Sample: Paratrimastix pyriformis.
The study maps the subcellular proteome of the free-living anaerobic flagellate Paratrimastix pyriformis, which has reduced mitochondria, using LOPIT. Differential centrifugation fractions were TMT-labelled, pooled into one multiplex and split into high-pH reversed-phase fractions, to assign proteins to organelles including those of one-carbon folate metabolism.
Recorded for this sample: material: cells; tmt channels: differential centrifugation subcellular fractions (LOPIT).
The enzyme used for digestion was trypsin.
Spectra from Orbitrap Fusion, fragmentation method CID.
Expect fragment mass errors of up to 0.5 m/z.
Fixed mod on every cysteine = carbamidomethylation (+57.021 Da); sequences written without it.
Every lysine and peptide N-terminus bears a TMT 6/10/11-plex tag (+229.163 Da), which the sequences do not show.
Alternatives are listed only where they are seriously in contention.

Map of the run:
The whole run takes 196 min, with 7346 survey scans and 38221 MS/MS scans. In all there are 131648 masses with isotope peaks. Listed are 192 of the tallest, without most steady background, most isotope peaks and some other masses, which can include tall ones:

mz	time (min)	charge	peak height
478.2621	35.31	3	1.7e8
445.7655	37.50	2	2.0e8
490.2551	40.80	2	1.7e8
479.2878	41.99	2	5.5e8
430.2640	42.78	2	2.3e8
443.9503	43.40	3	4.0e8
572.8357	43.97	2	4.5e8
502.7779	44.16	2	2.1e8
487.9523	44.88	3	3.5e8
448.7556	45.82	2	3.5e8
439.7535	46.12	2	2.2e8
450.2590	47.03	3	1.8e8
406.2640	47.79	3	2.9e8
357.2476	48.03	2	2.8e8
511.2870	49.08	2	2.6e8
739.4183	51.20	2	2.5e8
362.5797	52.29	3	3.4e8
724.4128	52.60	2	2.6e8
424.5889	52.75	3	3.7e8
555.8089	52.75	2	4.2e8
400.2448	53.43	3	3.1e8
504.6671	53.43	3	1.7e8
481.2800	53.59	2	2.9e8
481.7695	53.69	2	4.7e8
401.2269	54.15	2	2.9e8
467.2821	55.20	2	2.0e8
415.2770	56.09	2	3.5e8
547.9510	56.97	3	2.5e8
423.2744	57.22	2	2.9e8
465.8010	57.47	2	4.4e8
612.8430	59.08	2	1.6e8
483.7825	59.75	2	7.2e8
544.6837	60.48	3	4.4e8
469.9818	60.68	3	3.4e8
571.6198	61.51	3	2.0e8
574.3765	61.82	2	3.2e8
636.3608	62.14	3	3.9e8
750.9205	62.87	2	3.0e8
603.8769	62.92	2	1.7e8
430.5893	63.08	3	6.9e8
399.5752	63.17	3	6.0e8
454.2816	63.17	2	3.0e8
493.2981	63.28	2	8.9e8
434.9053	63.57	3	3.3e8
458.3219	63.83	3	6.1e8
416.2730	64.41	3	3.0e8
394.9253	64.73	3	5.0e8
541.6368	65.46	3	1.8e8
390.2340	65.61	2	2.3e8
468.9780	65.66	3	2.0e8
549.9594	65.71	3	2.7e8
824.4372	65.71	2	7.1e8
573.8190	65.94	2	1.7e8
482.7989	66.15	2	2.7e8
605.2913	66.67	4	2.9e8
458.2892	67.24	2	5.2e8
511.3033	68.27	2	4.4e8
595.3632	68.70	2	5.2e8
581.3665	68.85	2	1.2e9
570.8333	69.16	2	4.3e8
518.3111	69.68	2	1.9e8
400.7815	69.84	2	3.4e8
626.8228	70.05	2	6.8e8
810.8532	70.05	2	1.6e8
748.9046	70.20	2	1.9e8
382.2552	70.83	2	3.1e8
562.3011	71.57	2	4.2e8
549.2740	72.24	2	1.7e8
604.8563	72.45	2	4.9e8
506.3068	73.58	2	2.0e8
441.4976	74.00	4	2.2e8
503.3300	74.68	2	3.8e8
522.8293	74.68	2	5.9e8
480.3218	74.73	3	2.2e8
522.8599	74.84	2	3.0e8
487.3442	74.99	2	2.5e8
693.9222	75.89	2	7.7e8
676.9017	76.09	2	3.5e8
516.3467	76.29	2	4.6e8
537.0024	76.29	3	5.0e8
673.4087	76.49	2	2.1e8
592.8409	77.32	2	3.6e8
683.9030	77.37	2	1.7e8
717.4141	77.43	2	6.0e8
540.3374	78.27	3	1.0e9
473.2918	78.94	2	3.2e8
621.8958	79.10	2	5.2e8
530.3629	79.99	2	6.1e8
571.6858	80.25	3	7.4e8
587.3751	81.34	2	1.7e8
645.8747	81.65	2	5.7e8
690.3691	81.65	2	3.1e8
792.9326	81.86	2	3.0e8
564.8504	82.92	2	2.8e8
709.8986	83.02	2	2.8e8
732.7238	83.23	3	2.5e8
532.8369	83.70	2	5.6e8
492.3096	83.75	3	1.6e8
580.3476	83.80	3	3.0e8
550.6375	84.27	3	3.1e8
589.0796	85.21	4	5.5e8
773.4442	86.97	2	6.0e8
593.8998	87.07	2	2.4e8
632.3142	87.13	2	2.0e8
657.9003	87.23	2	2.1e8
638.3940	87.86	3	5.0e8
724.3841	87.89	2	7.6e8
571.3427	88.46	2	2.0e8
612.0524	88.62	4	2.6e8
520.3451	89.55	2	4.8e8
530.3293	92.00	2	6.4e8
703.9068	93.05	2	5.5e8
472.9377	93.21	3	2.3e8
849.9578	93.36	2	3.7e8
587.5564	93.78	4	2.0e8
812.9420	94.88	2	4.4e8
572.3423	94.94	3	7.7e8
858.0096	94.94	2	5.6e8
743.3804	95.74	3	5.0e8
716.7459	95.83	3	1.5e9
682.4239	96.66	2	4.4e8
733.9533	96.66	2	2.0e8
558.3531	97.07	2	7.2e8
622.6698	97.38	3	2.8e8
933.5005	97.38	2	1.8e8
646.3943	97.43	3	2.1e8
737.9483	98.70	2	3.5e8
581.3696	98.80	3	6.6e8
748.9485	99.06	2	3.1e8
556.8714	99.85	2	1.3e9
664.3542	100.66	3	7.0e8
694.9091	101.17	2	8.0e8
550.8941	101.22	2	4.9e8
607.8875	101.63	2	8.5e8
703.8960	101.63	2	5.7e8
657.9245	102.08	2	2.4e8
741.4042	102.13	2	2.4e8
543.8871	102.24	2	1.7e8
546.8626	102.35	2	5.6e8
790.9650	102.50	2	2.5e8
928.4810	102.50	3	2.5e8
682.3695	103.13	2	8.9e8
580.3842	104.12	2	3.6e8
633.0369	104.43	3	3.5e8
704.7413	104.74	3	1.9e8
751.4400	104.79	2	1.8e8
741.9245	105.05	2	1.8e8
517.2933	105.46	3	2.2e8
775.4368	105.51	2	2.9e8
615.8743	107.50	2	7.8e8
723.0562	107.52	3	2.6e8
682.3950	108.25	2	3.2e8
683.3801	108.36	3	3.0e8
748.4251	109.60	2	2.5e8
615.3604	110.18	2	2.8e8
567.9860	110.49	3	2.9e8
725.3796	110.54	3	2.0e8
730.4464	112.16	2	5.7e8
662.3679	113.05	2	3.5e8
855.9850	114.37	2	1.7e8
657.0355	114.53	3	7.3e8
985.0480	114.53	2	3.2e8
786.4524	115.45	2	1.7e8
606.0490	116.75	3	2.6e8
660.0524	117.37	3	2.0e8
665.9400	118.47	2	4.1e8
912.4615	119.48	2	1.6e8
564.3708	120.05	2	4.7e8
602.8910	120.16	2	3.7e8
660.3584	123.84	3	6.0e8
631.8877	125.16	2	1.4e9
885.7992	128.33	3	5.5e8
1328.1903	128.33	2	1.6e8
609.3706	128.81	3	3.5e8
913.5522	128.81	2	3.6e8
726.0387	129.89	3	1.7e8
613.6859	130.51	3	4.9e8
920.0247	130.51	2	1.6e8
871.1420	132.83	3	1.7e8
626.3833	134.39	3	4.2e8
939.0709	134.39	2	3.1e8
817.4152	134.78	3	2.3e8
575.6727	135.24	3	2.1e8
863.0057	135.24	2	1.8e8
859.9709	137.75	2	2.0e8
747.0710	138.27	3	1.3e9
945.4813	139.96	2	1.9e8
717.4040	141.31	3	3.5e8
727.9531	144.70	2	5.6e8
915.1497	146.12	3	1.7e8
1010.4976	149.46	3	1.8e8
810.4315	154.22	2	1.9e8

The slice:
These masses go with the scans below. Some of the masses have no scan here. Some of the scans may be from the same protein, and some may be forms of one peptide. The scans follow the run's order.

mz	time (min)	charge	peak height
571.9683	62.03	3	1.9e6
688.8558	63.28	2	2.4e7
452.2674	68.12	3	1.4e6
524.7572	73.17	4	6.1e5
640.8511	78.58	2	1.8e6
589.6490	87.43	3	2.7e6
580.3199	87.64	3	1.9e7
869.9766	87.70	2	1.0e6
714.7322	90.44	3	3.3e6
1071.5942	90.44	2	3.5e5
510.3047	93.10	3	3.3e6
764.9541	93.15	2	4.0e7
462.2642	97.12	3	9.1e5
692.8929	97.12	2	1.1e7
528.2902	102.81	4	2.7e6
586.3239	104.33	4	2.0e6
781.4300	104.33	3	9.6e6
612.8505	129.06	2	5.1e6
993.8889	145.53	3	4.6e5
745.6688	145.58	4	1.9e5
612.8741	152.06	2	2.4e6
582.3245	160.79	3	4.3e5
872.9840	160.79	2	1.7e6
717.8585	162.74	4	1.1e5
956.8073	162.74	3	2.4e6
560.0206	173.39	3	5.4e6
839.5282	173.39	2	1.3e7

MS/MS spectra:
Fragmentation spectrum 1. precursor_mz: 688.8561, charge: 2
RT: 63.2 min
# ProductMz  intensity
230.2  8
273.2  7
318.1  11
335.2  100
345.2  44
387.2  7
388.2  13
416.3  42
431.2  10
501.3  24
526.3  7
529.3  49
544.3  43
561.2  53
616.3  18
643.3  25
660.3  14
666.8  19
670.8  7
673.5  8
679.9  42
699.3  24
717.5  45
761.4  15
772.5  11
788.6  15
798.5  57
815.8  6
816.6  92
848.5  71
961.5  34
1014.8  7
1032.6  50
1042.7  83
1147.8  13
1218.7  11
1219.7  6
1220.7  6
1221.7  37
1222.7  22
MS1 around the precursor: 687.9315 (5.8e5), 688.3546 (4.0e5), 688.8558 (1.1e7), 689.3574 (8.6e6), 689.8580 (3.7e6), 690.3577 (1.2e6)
Assignments: 335.2 (y2) | 816.6 (b6) | 1042.7 (b8) | 848.5 (y7) | 798.5 (b6-H2O) | 561.2 (y4) | 1032.6 (y9) | 529.3 (b3) | 717.5 (b5) | 345.2 (b1) | 416.3 (b2) | 679.9 (precursor-H2O(2+)) | 961.5 (y8) | 643.3 (y5-NH3) | 699.3 (b5-H2O) | 501.3 (a3) | 616.3 (b4) | 761.4 (y6) | 788.6 (a6) | 660.3 (y5) | 388.2 (a2) | 318.1 (y2-NH3)
Peptide call: DAISTVPECR, probability 99%
Source protein: Narbonolide/10-deoxymethynolide synthase PikA1 (PAPYR_8948, A0ABQ8U9J5)

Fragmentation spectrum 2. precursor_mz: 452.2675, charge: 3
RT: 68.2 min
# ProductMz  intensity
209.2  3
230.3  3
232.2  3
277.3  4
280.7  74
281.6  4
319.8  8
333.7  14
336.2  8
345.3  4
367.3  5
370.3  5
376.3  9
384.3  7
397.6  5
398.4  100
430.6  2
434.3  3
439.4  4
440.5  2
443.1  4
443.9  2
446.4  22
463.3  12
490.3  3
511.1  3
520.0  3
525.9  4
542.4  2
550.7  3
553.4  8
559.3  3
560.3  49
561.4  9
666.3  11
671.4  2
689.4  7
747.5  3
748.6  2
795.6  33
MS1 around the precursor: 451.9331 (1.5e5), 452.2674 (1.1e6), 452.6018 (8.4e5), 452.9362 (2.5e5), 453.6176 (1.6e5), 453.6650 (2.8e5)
Assignments: 398.4 (b4(2+)) | 280.7 (y3(2+)) | 560.3 (y3) | 795.6 (b4) | 333.7 (b3(2+)) | 463.3 (y2) | 666.3 (b3) | 376.3 (y1) | 561.4 (y3 M+1) | 553.4 (b2) | 689.4 (y4) | 367.3 (b1) | 345.3 (y4(2+)) | 490.3 (b6(2+)) | 542.4 (y3-H2O)
Peptide call: HWLEPSK, probability 99%
Source protein: Narbonolide/10-deoxymethynolide synthase PikA1 (PAPYR_8948, A0ABQ8U9J5)

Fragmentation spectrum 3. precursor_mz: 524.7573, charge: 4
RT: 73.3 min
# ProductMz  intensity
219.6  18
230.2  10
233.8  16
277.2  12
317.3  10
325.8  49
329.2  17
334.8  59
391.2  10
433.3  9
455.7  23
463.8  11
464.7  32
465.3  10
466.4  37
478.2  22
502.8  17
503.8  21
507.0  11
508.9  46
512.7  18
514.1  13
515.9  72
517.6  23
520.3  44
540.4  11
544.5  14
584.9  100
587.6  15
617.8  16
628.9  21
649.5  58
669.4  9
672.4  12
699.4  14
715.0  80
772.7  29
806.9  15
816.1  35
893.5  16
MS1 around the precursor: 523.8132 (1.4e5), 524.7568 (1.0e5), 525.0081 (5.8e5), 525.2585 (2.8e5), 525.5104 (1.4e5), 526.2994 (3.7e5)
Assignments: 584.9 (y9(2+)) | 715.0 (y11(2+)) | 334.8 (b4(2+)) | 649.5 (y10(2+)) | 520.3 (precursor-H2O(4+)) | 466.4 (b2) | 816.1 (y13(2+)) | 464.7 (b6(2+)) | 772.7 (y12(2+)) | 478.2 (y4) | 329.2 (b1) | 233.8 (b2(2+)) | 544.5 (y13(3+)) | 277.2 (b3(2+)) | 540.4 (b11(3+)) | 433.3 (y7(2+) or y10(3+))
Peptide call: VHSDMEFREEEGFVR, probability 99%
Source protein: Narbonolide/10-deoxymethynolide synthase PikA1 (PAPYR_8948, A0ABQ8U9J5)

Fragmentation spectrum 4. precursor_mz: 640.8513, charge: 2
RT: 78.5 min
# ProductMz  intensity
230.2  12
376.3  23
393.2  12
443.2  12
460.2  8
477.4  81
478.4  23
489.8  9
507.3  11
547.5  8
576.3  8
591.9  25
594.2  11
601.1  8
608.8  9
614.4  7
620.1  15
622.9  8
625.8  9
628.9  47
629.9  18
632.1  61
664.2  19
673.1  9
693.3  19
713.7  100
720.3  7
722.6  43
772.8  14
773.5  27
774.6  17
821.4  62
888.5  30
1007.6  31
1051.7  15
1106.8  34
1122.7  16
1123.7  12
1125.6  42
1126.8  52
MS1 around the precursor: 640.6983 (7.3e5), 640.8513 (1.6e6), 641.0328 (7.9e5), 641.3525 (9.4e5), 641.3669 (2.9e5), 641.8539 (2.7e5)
Assignments: 821.4 (b5) | 632.1 (precursor-H2O(2+)) | 1106.8 (b7) | 1007.6 (b6) | 888.5 (y7) | 693.3 (b4) | 443.2 (y3-NH3) | 393.2 (b1) | 594.2 (b3) | 507.3 (b2) | 576.3 (b3-H2O) | 460.2 (y3)
Peptide call: YNSVQWVR, probability 99%
Source protein: Narbonolide/10-deoxymethynolide synthase PikA1 (PAPYR_8948, A0ABQ8U9J5)

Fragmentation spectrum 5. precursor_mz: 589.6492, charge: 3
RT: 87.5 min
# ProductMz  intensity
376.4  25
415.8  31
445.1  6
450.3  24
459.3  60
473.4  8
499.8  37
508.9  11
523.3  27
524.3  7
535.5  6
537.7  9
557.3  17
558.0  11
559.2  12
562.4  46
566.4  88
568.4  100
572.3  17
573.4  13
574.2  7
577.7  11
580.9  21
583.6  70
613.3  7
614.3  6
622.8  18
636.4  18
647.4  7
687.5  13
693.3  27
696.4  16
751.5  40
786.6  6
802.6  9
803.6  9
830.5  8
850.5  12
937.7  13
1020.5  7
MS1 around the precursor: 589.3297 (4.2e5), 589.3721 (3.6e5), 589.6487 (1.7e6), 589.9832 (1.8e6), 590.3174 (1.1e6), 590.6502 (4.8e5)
Assignments: 566.4 (b8(2+)) | 583.6 (precursor-H2O(3+)) | 459.3 (b6(2+)) | 562.4 (b3) | 751.5 (y4) | 499.8 (b7-H2O(2+)) | 415.8 (b5(2+)) | 693.3 (b4) | 523.3 (y2) | 376.4 (y1 or y4(2+)) | 450.3 (b6-H2O(2+)) | 622.8 (b9(2+)) | 636.4 (y3) | 557.3 (b8-H2O(2+)) | 696.4 (b10(2+)) | 687.5 (b10-H2O(2+)) | 850.5 (y5) | 508.9 (b7(2+)) | 537.7 (y7(2+)) | 830.5 (b5) | 524.3 (y2 M+1)
Peptide call: ANFMHSVDLM[Oxidation]K, probability 99%
Source protein: Narbonolide/10-deoxymethynolide synthase PikA1 (PAPYR_8948, A0ABQ8U9J5)

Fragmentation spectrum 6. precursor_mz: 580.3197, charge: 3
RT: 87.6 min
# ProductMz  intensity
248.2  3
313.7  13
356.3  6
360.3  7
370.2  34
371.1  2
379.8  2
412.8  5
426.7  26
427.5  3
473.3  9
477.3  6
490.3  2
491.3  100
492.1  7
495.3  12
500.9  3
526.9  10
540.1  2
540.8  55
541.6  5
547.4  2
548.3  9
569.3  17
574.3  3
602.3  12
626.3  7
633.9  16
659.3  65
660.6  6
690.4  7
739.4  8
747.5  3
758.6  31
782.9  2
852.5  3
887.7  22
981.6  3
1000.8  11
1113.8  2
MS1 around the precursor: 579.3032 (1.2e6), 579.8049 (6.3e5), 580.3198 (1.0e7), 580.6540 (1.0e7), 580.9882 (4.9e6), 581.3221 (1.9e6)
Assignments: 491.3 (b6(2+)) | 659.3 (y6) | 540.8 (b7(2+)) | 370.2 (b4(2+)) | 758.6 (y7) | 426.7 (b5(2+)) | 887.7 (y8) | 569.3 (b8(2+)) | 633.9 (b9(2+)) | 313.7 (b3(2+)) | 495.3 (b2) | 602.3 (y5) | 1000.8 (y9) | 473.3 (y4) | 548.3 (y10-H2O(2+)) | 739.4 (b4) | 690.4 (b10(2+)) | 360.3 (y3) | 626.3 (b3) | 477.3 (b2-H2O) | 500.9 (y9(2+)) | 981.6 (b6) | 747.5 (b11(2+)) | 852.5 (b5) | 248.2 (b2(2+)) | 1113.8 (y10)
Peptide call: QHMLLEVGELNAR, probability 99%
Source protein: Narbonolide/10-deoxymethynolide synthase PikA1 (PAPYR_8948, A0ABQ8U9J5)

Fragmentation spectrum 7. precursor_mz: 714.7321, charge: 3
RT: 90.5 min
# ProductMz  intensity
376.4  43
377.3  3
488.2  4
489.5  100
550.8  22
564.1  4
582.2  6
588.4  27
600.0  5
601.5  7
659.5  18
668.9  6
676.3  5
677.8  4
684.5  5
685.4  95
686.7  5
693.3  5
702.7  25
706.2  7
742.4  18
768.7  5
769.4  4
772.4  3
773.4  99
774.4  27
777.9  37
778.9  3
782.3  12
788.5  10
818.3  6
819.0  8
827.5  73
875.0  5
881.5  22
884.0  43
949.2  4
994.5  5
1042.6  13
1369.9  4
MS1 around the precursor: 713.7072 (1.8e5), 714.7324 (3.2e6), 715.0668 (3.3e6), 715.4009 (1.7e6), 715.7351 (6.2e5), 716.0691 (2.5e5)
Assignments: 489.5 (y2) | 773.4 (b6) | 685.4 (y11(2+)) | 827.5 (b15(2+)) | 376.4 (y1) | 884.0 (b16(2+)) | 777.9 (b14(2+)) | 588.4 (y3) | 774.4 (b6 M+1) | 702.7 (b5) | 550.8 (y8(2+)) | 742.4 (b13(2+)) | 659.5 (y4) | 1042.6 (b9) | 788.5 (y5) | 601.5 (b4) | 668.9 (b12-H2O(2+)) | 684.5 (b5-H2O) | 875.0 (b16-H2O(2+)) | 488.2 (b3) | 1369.9 (y11) | 677.8 (b12(2+)) | 377.3 (y1 M+1)
Peptide call: SNGLTAPN[Deamidated]GPSQEAVIK, probability 95%
Source protein: Narbonolide/10-deoxymethynolide synthase PikA1 (PAPYR_8948, A0ABQ8U9J5)

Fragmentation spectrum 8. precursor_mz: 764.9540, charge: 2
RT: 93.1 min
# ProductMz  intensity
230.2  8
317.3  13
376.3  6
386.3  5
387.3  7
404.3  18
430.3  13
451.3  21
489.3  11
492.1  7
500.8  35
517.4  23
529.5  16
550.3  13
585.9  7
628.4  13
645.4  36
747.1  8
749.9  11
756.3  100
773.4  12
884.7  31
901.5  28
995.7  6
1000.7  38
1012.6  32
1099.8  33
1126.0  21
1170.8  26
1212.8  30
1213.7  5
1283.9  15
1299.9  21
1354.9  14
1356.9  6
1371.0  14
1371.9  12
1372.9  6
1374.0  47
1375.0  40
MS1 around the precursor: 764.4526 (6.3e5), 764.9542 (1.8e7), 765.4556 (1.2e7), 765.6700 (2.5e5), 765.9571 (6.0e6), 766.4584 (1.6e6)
Assignments: 756.3 (precursor-H2O(2+)) | 1000.7 (b7) | 645.4 (b4) | 1099.8 (b8) | 1012.6 (y9) | 884.7 (y8) | 1212.8 (y11) | 901.5 (b6) | 1170.8 (b9) | 517.4 (b3) | 1126.0 (y10) | 404.3 (b2) | 529.5 (y5) | 1283.9 (b10) | 1354.9 (b11) | 628.4 (y6 or b4-NH3) | 317.3 (b1) | 430.3 (y4) | 773.4 (b5) | 489.3 (a3) | 387.3 (b2-NH3) | 376.3 (a2) | 995.7 (y9-NH3) | 386.3 (b2-H2O) | 1213.7 (y11 M+1)
Peptide call: SSLQQQVVALAR, probability 99%
Source protein: Narbonolide/10-deoxymethynolide synthase PikA1 (PAPYR_8948, A0ABQ8U9J5)

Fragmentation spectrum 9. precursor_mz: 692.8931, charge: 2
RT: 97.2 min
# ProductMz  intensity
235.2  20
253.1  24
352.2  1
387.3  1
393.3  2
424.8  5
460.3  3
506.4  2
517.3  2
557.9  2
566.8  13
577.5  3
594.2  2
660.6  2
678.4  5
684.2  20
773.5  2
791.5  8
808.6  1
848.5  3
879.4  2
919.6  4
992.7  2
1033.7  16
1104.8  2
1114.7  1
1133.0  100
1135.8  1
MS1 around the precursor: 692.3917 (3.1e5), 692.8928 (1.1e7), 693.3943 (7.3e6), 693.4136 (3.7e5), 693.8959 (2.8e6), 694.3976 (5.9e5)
Assignments: 1133.0 (b9) | 253.1 (y2) | 235.2 (y2-H2O) | 684.2 (precursor-H2O(2+)) | 1033.7 (b8) | 791.5 (b5) | 678.4 (b4) | 919.6 (b7) | 577.5 (b3) | 848.5 (b6) | 660.6 (b4-H2O) | 594.2 (y6) | 506.4 (b2) | 773.5 (b5-H2O) | 393.3 (b1) | 352.2 (y3) | 1114.7 (b9-H2O)
Peptide call: YIATIGANVPH, probability 99%
Source protein: Narbonolide/10-deoxymethynolide synthase PikA1 (PAPYR_8948, A0ABQ8U9J5)

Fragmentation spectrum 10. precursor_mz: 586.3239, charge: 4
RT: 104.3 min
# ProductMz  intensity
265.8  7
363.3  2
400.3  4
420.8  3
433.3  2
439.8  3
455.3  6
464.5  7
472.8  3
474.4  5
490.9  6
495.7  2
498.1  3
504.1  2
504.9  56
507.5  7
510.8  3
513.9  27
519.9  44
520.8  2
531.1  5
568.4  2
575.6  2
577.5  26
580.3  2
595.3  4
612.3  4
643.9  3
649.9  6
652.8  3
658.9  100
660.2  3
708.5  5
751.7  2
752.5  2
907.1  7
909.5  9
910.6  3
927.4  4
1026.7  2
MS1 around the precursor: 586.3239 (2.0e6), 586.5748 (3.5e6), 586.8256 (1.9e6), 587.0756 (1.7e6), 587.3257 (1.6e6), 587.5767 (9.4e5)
Assignments: 658.9 (y10(2+)) | 519.9 (y8(2+)) | 513.9 (b8(2+)) | 577.5 (y9(2+)) | 909.5 (b7-H2O) | 907.1 (b15(2+)) | 265.8 (y3(2+)) | 708.5 (y11(2+)) | 927.4 (b7) | 612.3 (b4) | 400.3 (b2) | 652.8 (b10(2+)) | 910.6 (b7-H2O M+1) | 433.3 (y2) | 1026.7 (b8)
Peptide call: GIPDLDSVYDPRPGTPGK, probability 99%
Source protein: Narbonolide/10-deoxymethynolide synthase PikA1 (PAPYR_8948, A0ABQ8U9J5)

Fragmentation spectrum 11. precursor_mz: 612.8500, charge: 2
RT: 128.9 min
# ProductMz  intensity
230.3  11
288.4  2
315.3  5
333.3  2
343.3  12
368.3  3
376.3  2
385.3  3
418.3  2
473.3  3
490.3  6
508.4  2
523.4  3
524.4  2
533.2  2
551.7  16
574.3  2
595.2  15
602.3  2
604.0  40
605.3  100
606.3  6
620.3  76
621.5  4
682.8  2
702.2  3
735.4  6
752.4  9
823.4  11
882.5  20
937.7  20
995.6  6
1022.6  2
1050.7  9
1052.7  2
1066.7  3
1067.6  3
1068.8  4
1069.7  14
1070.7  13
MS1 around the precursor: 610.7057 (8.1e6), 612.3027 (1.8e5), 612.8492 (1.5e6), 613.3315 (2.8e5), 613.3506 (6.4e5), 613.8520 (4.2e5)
Assignments: 605.3 (b3) | 620.3 (y5) | 604.0 (precursor-H2O(2+)) | 882.5 (y7) | 937.7 (b6) | 343.3 (b1) | 823.4 (b5) | 1050.7 (b7) | 752.4 (b4) | 490.3 (b2) | 606.3 (b3 M+1) | 735.4 (y6) | 315.3 (a1) | 621.5 (y5 M+1) | 473.3 (y4) | 368.3 (y6(2+)) | 385.3 (y3-NH3)
Peptide call: LFDFANLR, probability 99%
Source protein: Narbonolide/10-deoxymethynolide synthase PikA1 (PAPYR_8948, A0ABQ8U9J5)

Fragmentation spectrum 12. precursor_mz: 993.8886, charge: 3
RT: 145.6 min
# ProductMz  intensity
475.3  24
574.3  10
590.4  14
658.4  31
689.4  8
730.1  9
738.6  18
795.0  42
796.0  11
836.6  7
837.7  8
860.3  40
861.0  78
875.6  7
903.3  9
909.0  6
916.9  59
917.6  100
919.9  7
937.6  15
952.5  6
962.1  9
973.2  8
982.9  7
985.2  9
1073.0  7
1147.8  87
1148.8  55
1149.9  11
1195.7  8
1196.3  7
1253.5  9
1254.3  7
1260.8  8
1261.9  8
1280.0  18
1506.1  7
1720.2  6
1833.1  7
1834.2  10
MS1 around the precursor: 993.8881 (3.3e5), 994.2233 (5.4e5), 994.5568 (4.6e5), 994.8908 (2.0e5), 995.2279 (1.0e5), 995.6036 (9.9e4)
Assignments: 1147.8 (y8) | 916.9 (b12(2+)) | 1148.8 (y8 M+1) | 795.0 (b10(2+)) | 860.3 (b11(2+)) | 658.4 (b8(2+)) | 475.3 (y2) | 738.6 (b9(2+)) | 937.6 (y6) | 590.4 (y3) | 1253.5 (b18(2+)) | 689.4 (y4) | 1260.8 (y9) | 1195.7 (b17(2+)) | 1261.9 (y9 M+1) | 1833.1 (b12) | 1073.0 (b15(2+)) | 836.6 (y5)
Peptide call: IKENAGEDCLMLPLTFVDVK, probability 99%
Source protein: Narbonolide/10-deoxymethynolide synthase PikA1 (PAPYR_8948, A0ABQ8U9J5)

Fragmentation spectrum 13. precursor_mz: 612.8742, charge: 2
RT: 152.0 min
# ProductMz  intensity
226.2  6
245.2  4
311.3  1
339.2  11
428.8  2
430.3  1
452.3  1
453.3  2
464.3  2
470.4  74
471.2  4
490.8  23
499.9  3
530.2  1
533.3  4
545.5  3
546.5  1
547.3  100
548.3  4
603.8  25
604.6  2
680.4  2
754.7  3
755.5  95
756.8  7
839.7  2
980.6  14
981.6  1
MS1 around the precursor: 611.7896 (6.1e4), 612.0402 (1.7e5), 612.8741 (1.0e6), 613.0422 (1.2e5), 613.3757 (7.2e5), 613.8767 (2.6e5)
Assignments: 755.5 (b5) | 470.4 (y4) | 603.8 (precursor-H2O(2+)) | 980.6 (b7) | 245.2 (y2) | 471.2 (y4 M+1) | 545.5 (b3) | 680.4 (y6) | 981.6 (b7 M+1) | 430.3 (b2) | 546.5 (b3 M+1)
Peptide call: VTDPLPQLL, probability 99%
Source protein: Narbonolide/10-deoxymethynolide synthase PikA1 (PAPYR_8948, A0ABQ8U9J5)

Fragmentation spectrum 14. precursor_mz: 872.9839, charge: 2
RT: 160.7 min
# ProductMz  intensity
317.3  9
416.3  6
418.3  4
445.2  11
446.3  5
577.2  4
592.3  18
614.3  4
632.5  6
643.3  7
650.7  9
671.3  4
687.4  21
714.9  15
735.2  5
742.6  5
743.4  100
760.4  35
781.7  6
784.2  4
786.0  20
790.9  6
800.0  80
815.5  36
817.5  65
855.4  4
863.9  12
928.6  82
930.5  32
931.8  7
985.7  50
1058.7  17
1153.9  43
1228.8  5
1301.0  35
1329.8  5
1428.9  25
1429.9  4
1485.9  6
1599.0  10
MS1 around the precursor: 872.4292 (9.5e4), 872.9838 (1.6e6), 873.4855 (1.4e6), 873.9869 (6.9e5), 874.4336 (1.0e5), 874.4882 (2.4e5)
Assignments: 743.4 (y7-NH3) | 928.6 (b6) | 817.5 (y8) | 985.7 (b7) | 1153.9 (b9) | 815.5 (b5) | 760.4 (y7) | 1301.0 (b10) | 930.5 (y9) | 1428.9 (b11) | 687.4 (b4) | 592.3 (y5) | 1058.7 (y10) | 863.9 (precursor-H2O(2+)) | 445.2 (y4) | 1599.0 (b13) | 317.3 (y3) | 1485.9 (b12) | 416.3 (b1) | 1329.8 (y13) | 742.6 (y7-H2O) | 1228.8 (y12) | 1429.9 (b11 M+1)
Peptide call: WTGLQLGPAFQGIQ, probability 99%
Source protein: Narbonolide/10-deoxymethynolide synthase PikA1 (PAPYR_8948, A0ABQ8U9J5)

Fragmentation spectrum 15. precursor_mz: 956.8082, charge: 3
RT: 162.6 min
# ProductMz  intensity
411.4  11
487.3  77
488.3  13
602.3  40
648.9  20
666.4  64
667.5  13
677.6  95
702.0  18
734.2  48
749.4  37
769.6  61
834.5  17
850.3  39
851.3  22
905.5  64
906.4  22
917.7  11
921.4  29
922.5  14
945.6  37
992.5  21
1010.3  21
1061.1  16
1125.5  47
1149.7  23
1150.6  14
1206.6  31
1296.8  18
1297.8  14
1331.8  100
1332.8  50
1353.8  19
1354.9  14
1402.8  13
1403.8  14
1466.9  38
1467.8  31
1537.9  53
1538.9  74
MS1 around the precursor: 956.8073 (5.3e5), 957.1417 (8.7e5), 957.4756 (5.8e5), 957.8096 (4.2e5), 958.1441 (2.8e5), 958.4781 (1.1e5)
Assignments: 1331.8 (y12) | 487.3 (y4) | 905.5 (b6) | 666.4 (y12(2+)) | 769.6 (b12(2+)) | 1537.9 (b12) | 1332.8 (y12 M+1) | 602.3 (y5) | 850.3 (y7) | 1466.9 (b11) | 749.4 (y6) | 1467.8 (b11 M+1) | 921.4 (y8) | 1149.7 (b8) | 906.4 (b6 M+1) | 851.3 (y7 M+1) | 1010.3 (b17(2+)) | 992.5 (y9) | 648.9 (b9(2+)) | 1353.8 (b10) | 1296.8 (b9) | 702.0 (y13(2+)) | 834.5 (b5) | 1354.9 (b10 M+1) | 1150.6 (b8 M+1) | 1403.8 (y13 M+1) | 922.5 (y8 M+1) | 1297.8 (b9 M+1) | 1402.8 (y13) | 488.3 (y4 M+1)
Peptide call: VDQFDAPFFGIAPIEAATM[Oxidation]DPSQR, probability 99%
Source protein: Narbonolide/10-deoxymethynolide synthase PikA1 (PAPYR_8948, A0ABQ8U9J5)

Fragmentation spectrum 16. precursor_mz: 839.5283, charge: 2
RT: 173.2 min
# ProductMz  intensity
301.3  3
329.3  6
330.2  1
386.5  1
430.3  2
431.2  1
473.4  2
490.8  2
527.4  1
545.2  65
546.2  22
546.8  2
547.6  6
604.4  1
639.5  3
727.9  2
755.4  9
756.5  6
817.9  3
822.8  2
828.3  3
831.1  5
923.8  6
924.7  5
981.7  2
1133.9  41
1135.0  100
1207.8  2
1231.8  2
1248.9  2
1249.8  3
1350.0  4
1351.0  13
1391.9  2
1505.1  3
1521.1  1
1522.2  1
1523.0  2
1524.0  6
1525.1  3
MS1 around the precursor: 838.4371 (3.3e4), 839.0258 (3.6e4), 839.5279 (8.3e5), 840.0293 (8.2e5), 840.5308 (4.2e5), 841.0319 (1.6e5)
Relative to scan 13, this peptide measures about 453.31 Da heavier. The peaks in common include that scan's b2, b3 and b5. Shifted by that mass: scan 13's y4 to 923.8 (y8 here), y6 to 1133.9 (y10 here).
Assignments: 545.2 (b3) | 1133.9 (y10) | 546.2 (b3 M+1) | 755.4 (b5) | 329.3 (b1) | 923.8 (y8) | 1350.0 (y12) | 1249.8 (a10) | 301.3 (a1) | 1231.8 (y11-NH3) | 430.3 (b2)
Peptide call: VTDPLPQLLALLR, probability 90%
Source protein: Narbonolide/10-deoxymethynolide synthase PikA1 (PAPYR_8948, A0ABQ8U9J5)

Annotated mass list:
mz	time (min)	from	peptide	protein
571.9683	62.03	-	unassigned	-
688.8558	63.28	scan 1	DAISTVPECR	Narbonolide/10-deoxymethynolide synthase PikA1 (A0ABQ8U9J5)
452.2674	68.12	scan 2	HWLEPSK	Narbonolide/10-deoxymethynolide synthase PikA1 (A0ABQ8U9J5)
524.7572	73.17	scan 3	VHSDMEFREEEGFVR	Narbonolide/10-deoxymethynolide synthase PikA1 (A0ABQ8U9J5)
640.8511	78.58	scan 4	YNSVQWVR	Narbonolide/10-deoxymethynolide synthase PikA1 (A0ABQ8U9J5)
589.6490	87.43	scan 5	ANFMHSVDLM[Oxidation]K	Narbonolide/10-deoxymethynolide synthase PikA1 (A0ABQ8U9J5)
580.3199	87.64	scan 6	QHMLLEVGELNAR	Narbonolide/10-deoxymethynolide synthase PikA1 (A0ABQ8U9J5)
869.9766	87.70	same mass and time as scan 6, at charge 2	QHMLLEVGELNAR	Narbonolide/10-deoxymethynolide synthase PikA1 (A0ABQ8U9J5)
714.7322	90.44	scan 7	SNGLTAPN[Deamidated]GPSQEAVIK	Narbonolide/10-deoxymethynolide synthase PikA1 (A0ABQ8U9J5)
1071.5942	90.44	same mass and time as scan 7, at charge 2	SNGLTAPN[Deamidated]GPSQEAVIK	Narbonolide/10-deoxymethynolide synthase PikA1 (A0ABQ8U9J5)
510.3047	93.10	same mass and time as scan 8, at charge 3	SSLQQQVVALAR	Narbonolide/10-deoxymethynolide synthase PikA1 (A0ABQ8U9J5)
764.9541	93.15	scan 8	SSLQQQVVALAR	Narbonolide/10-deoxymethynolide synthase PikA1 (A0ABQ8U9J5)
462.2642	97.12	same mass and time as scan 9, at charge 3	YIATIGANVPH	Narbonolide/10-deoxymethynolide synthase PikA1 (A0ABQ8U9J5)
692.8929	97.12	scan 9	YIATIGANVPH	Narbonolide/10-deoxymethynolide synthase PikA1 (A0ABQ8U9J5)
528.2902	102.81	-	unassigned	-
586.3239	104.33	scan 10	GIPDLDSVYDPRPGTPGK	Narbonolide/10-deoxymethynolide synthase PikA1 (A0ABQ8U9J5)
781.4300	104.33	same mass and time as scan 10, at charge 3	GIPDLDSVYDPRPGTPGK	Narbonolide/10-deoxymethynolide synthase PikA1 (A0ABQ8U9J5)
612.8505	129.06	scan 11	LFDFANLR	Narbonolide/10-deoxymethynolide synthase PikA1 (A0ABQ8U9J5)
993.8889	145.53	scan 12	IKENAGEDCLMLPLTFVDVK	Narbonolide/10-deoxymethynolide synthase PikA1 (A0ABQ8U9J5)
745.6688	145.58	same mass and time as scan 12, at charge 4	IKENAGEDCLMLPLTFVDVK	Narbonolide/10-deoxymethynolide synthase PikA1 (A0ABQ8U9J5)
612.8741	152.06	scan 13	VTDPLPQLL	Narbonolide/10-deoxymethynolide synthase PikA1 (A0ABQ8U9J5)
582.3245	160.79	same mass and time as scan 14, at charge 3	WTGLQLGPAFQGIQ	Narbonolide/10-deoxymethynolide synthase PikA1 (A0ABQ8U9J5)
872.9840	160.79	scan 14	WTGLQLGPAFQGIQ	Narbonolide/10-deoxymethynolide synthase PikA1 (A0ABQ8U9J5)
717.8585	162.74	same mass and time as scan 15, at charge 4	VDQFDAPFFGIAPIEAATM[Oxidation]DPSQR	Narbonolide/10-deoxymethynolide synthase PikA1 (A0ABQ8U9J5)
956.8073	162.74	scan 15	VDQFDAPFFGIAPIEAATM[Oxidation]DPSQR	Narbonolide/10-deoxymethynolide synthase PikA1 (A0ABQ8U9J5)
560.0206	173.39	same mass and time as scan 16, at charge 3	VTDPLPQLLALLR	Narbonolide/10-deoxymethynolide synthase PikA1 (A0ABQ8U9J5)
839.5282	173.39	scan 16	VTDPLPQLLALLR	Narbonolide/10-deoxymethynolide synthase PikA1 (A0ABQ8U9J5)

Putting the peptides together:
- Scans 1, 2, 3, 4, 5, 6, 7, 8, 9, 10, 11, 12, 13, 14, 15 and 16: 16 peptides of Narbonolide/10-deoxymethynolide synthase PikA1 (PAPYR_8948, A0ABQ8U9J5). These scans cover residues 1910-1916, 2048-2055, 2100-2113, 2167-2186, 2202-2216, 2227-2239, 2244-2254, 2357-2369, 2663-2673, 2702-2713, 2758-2765, 2859-2868, 2870-2887, 2899-2922 and 3104-3120 of its 17079 residues.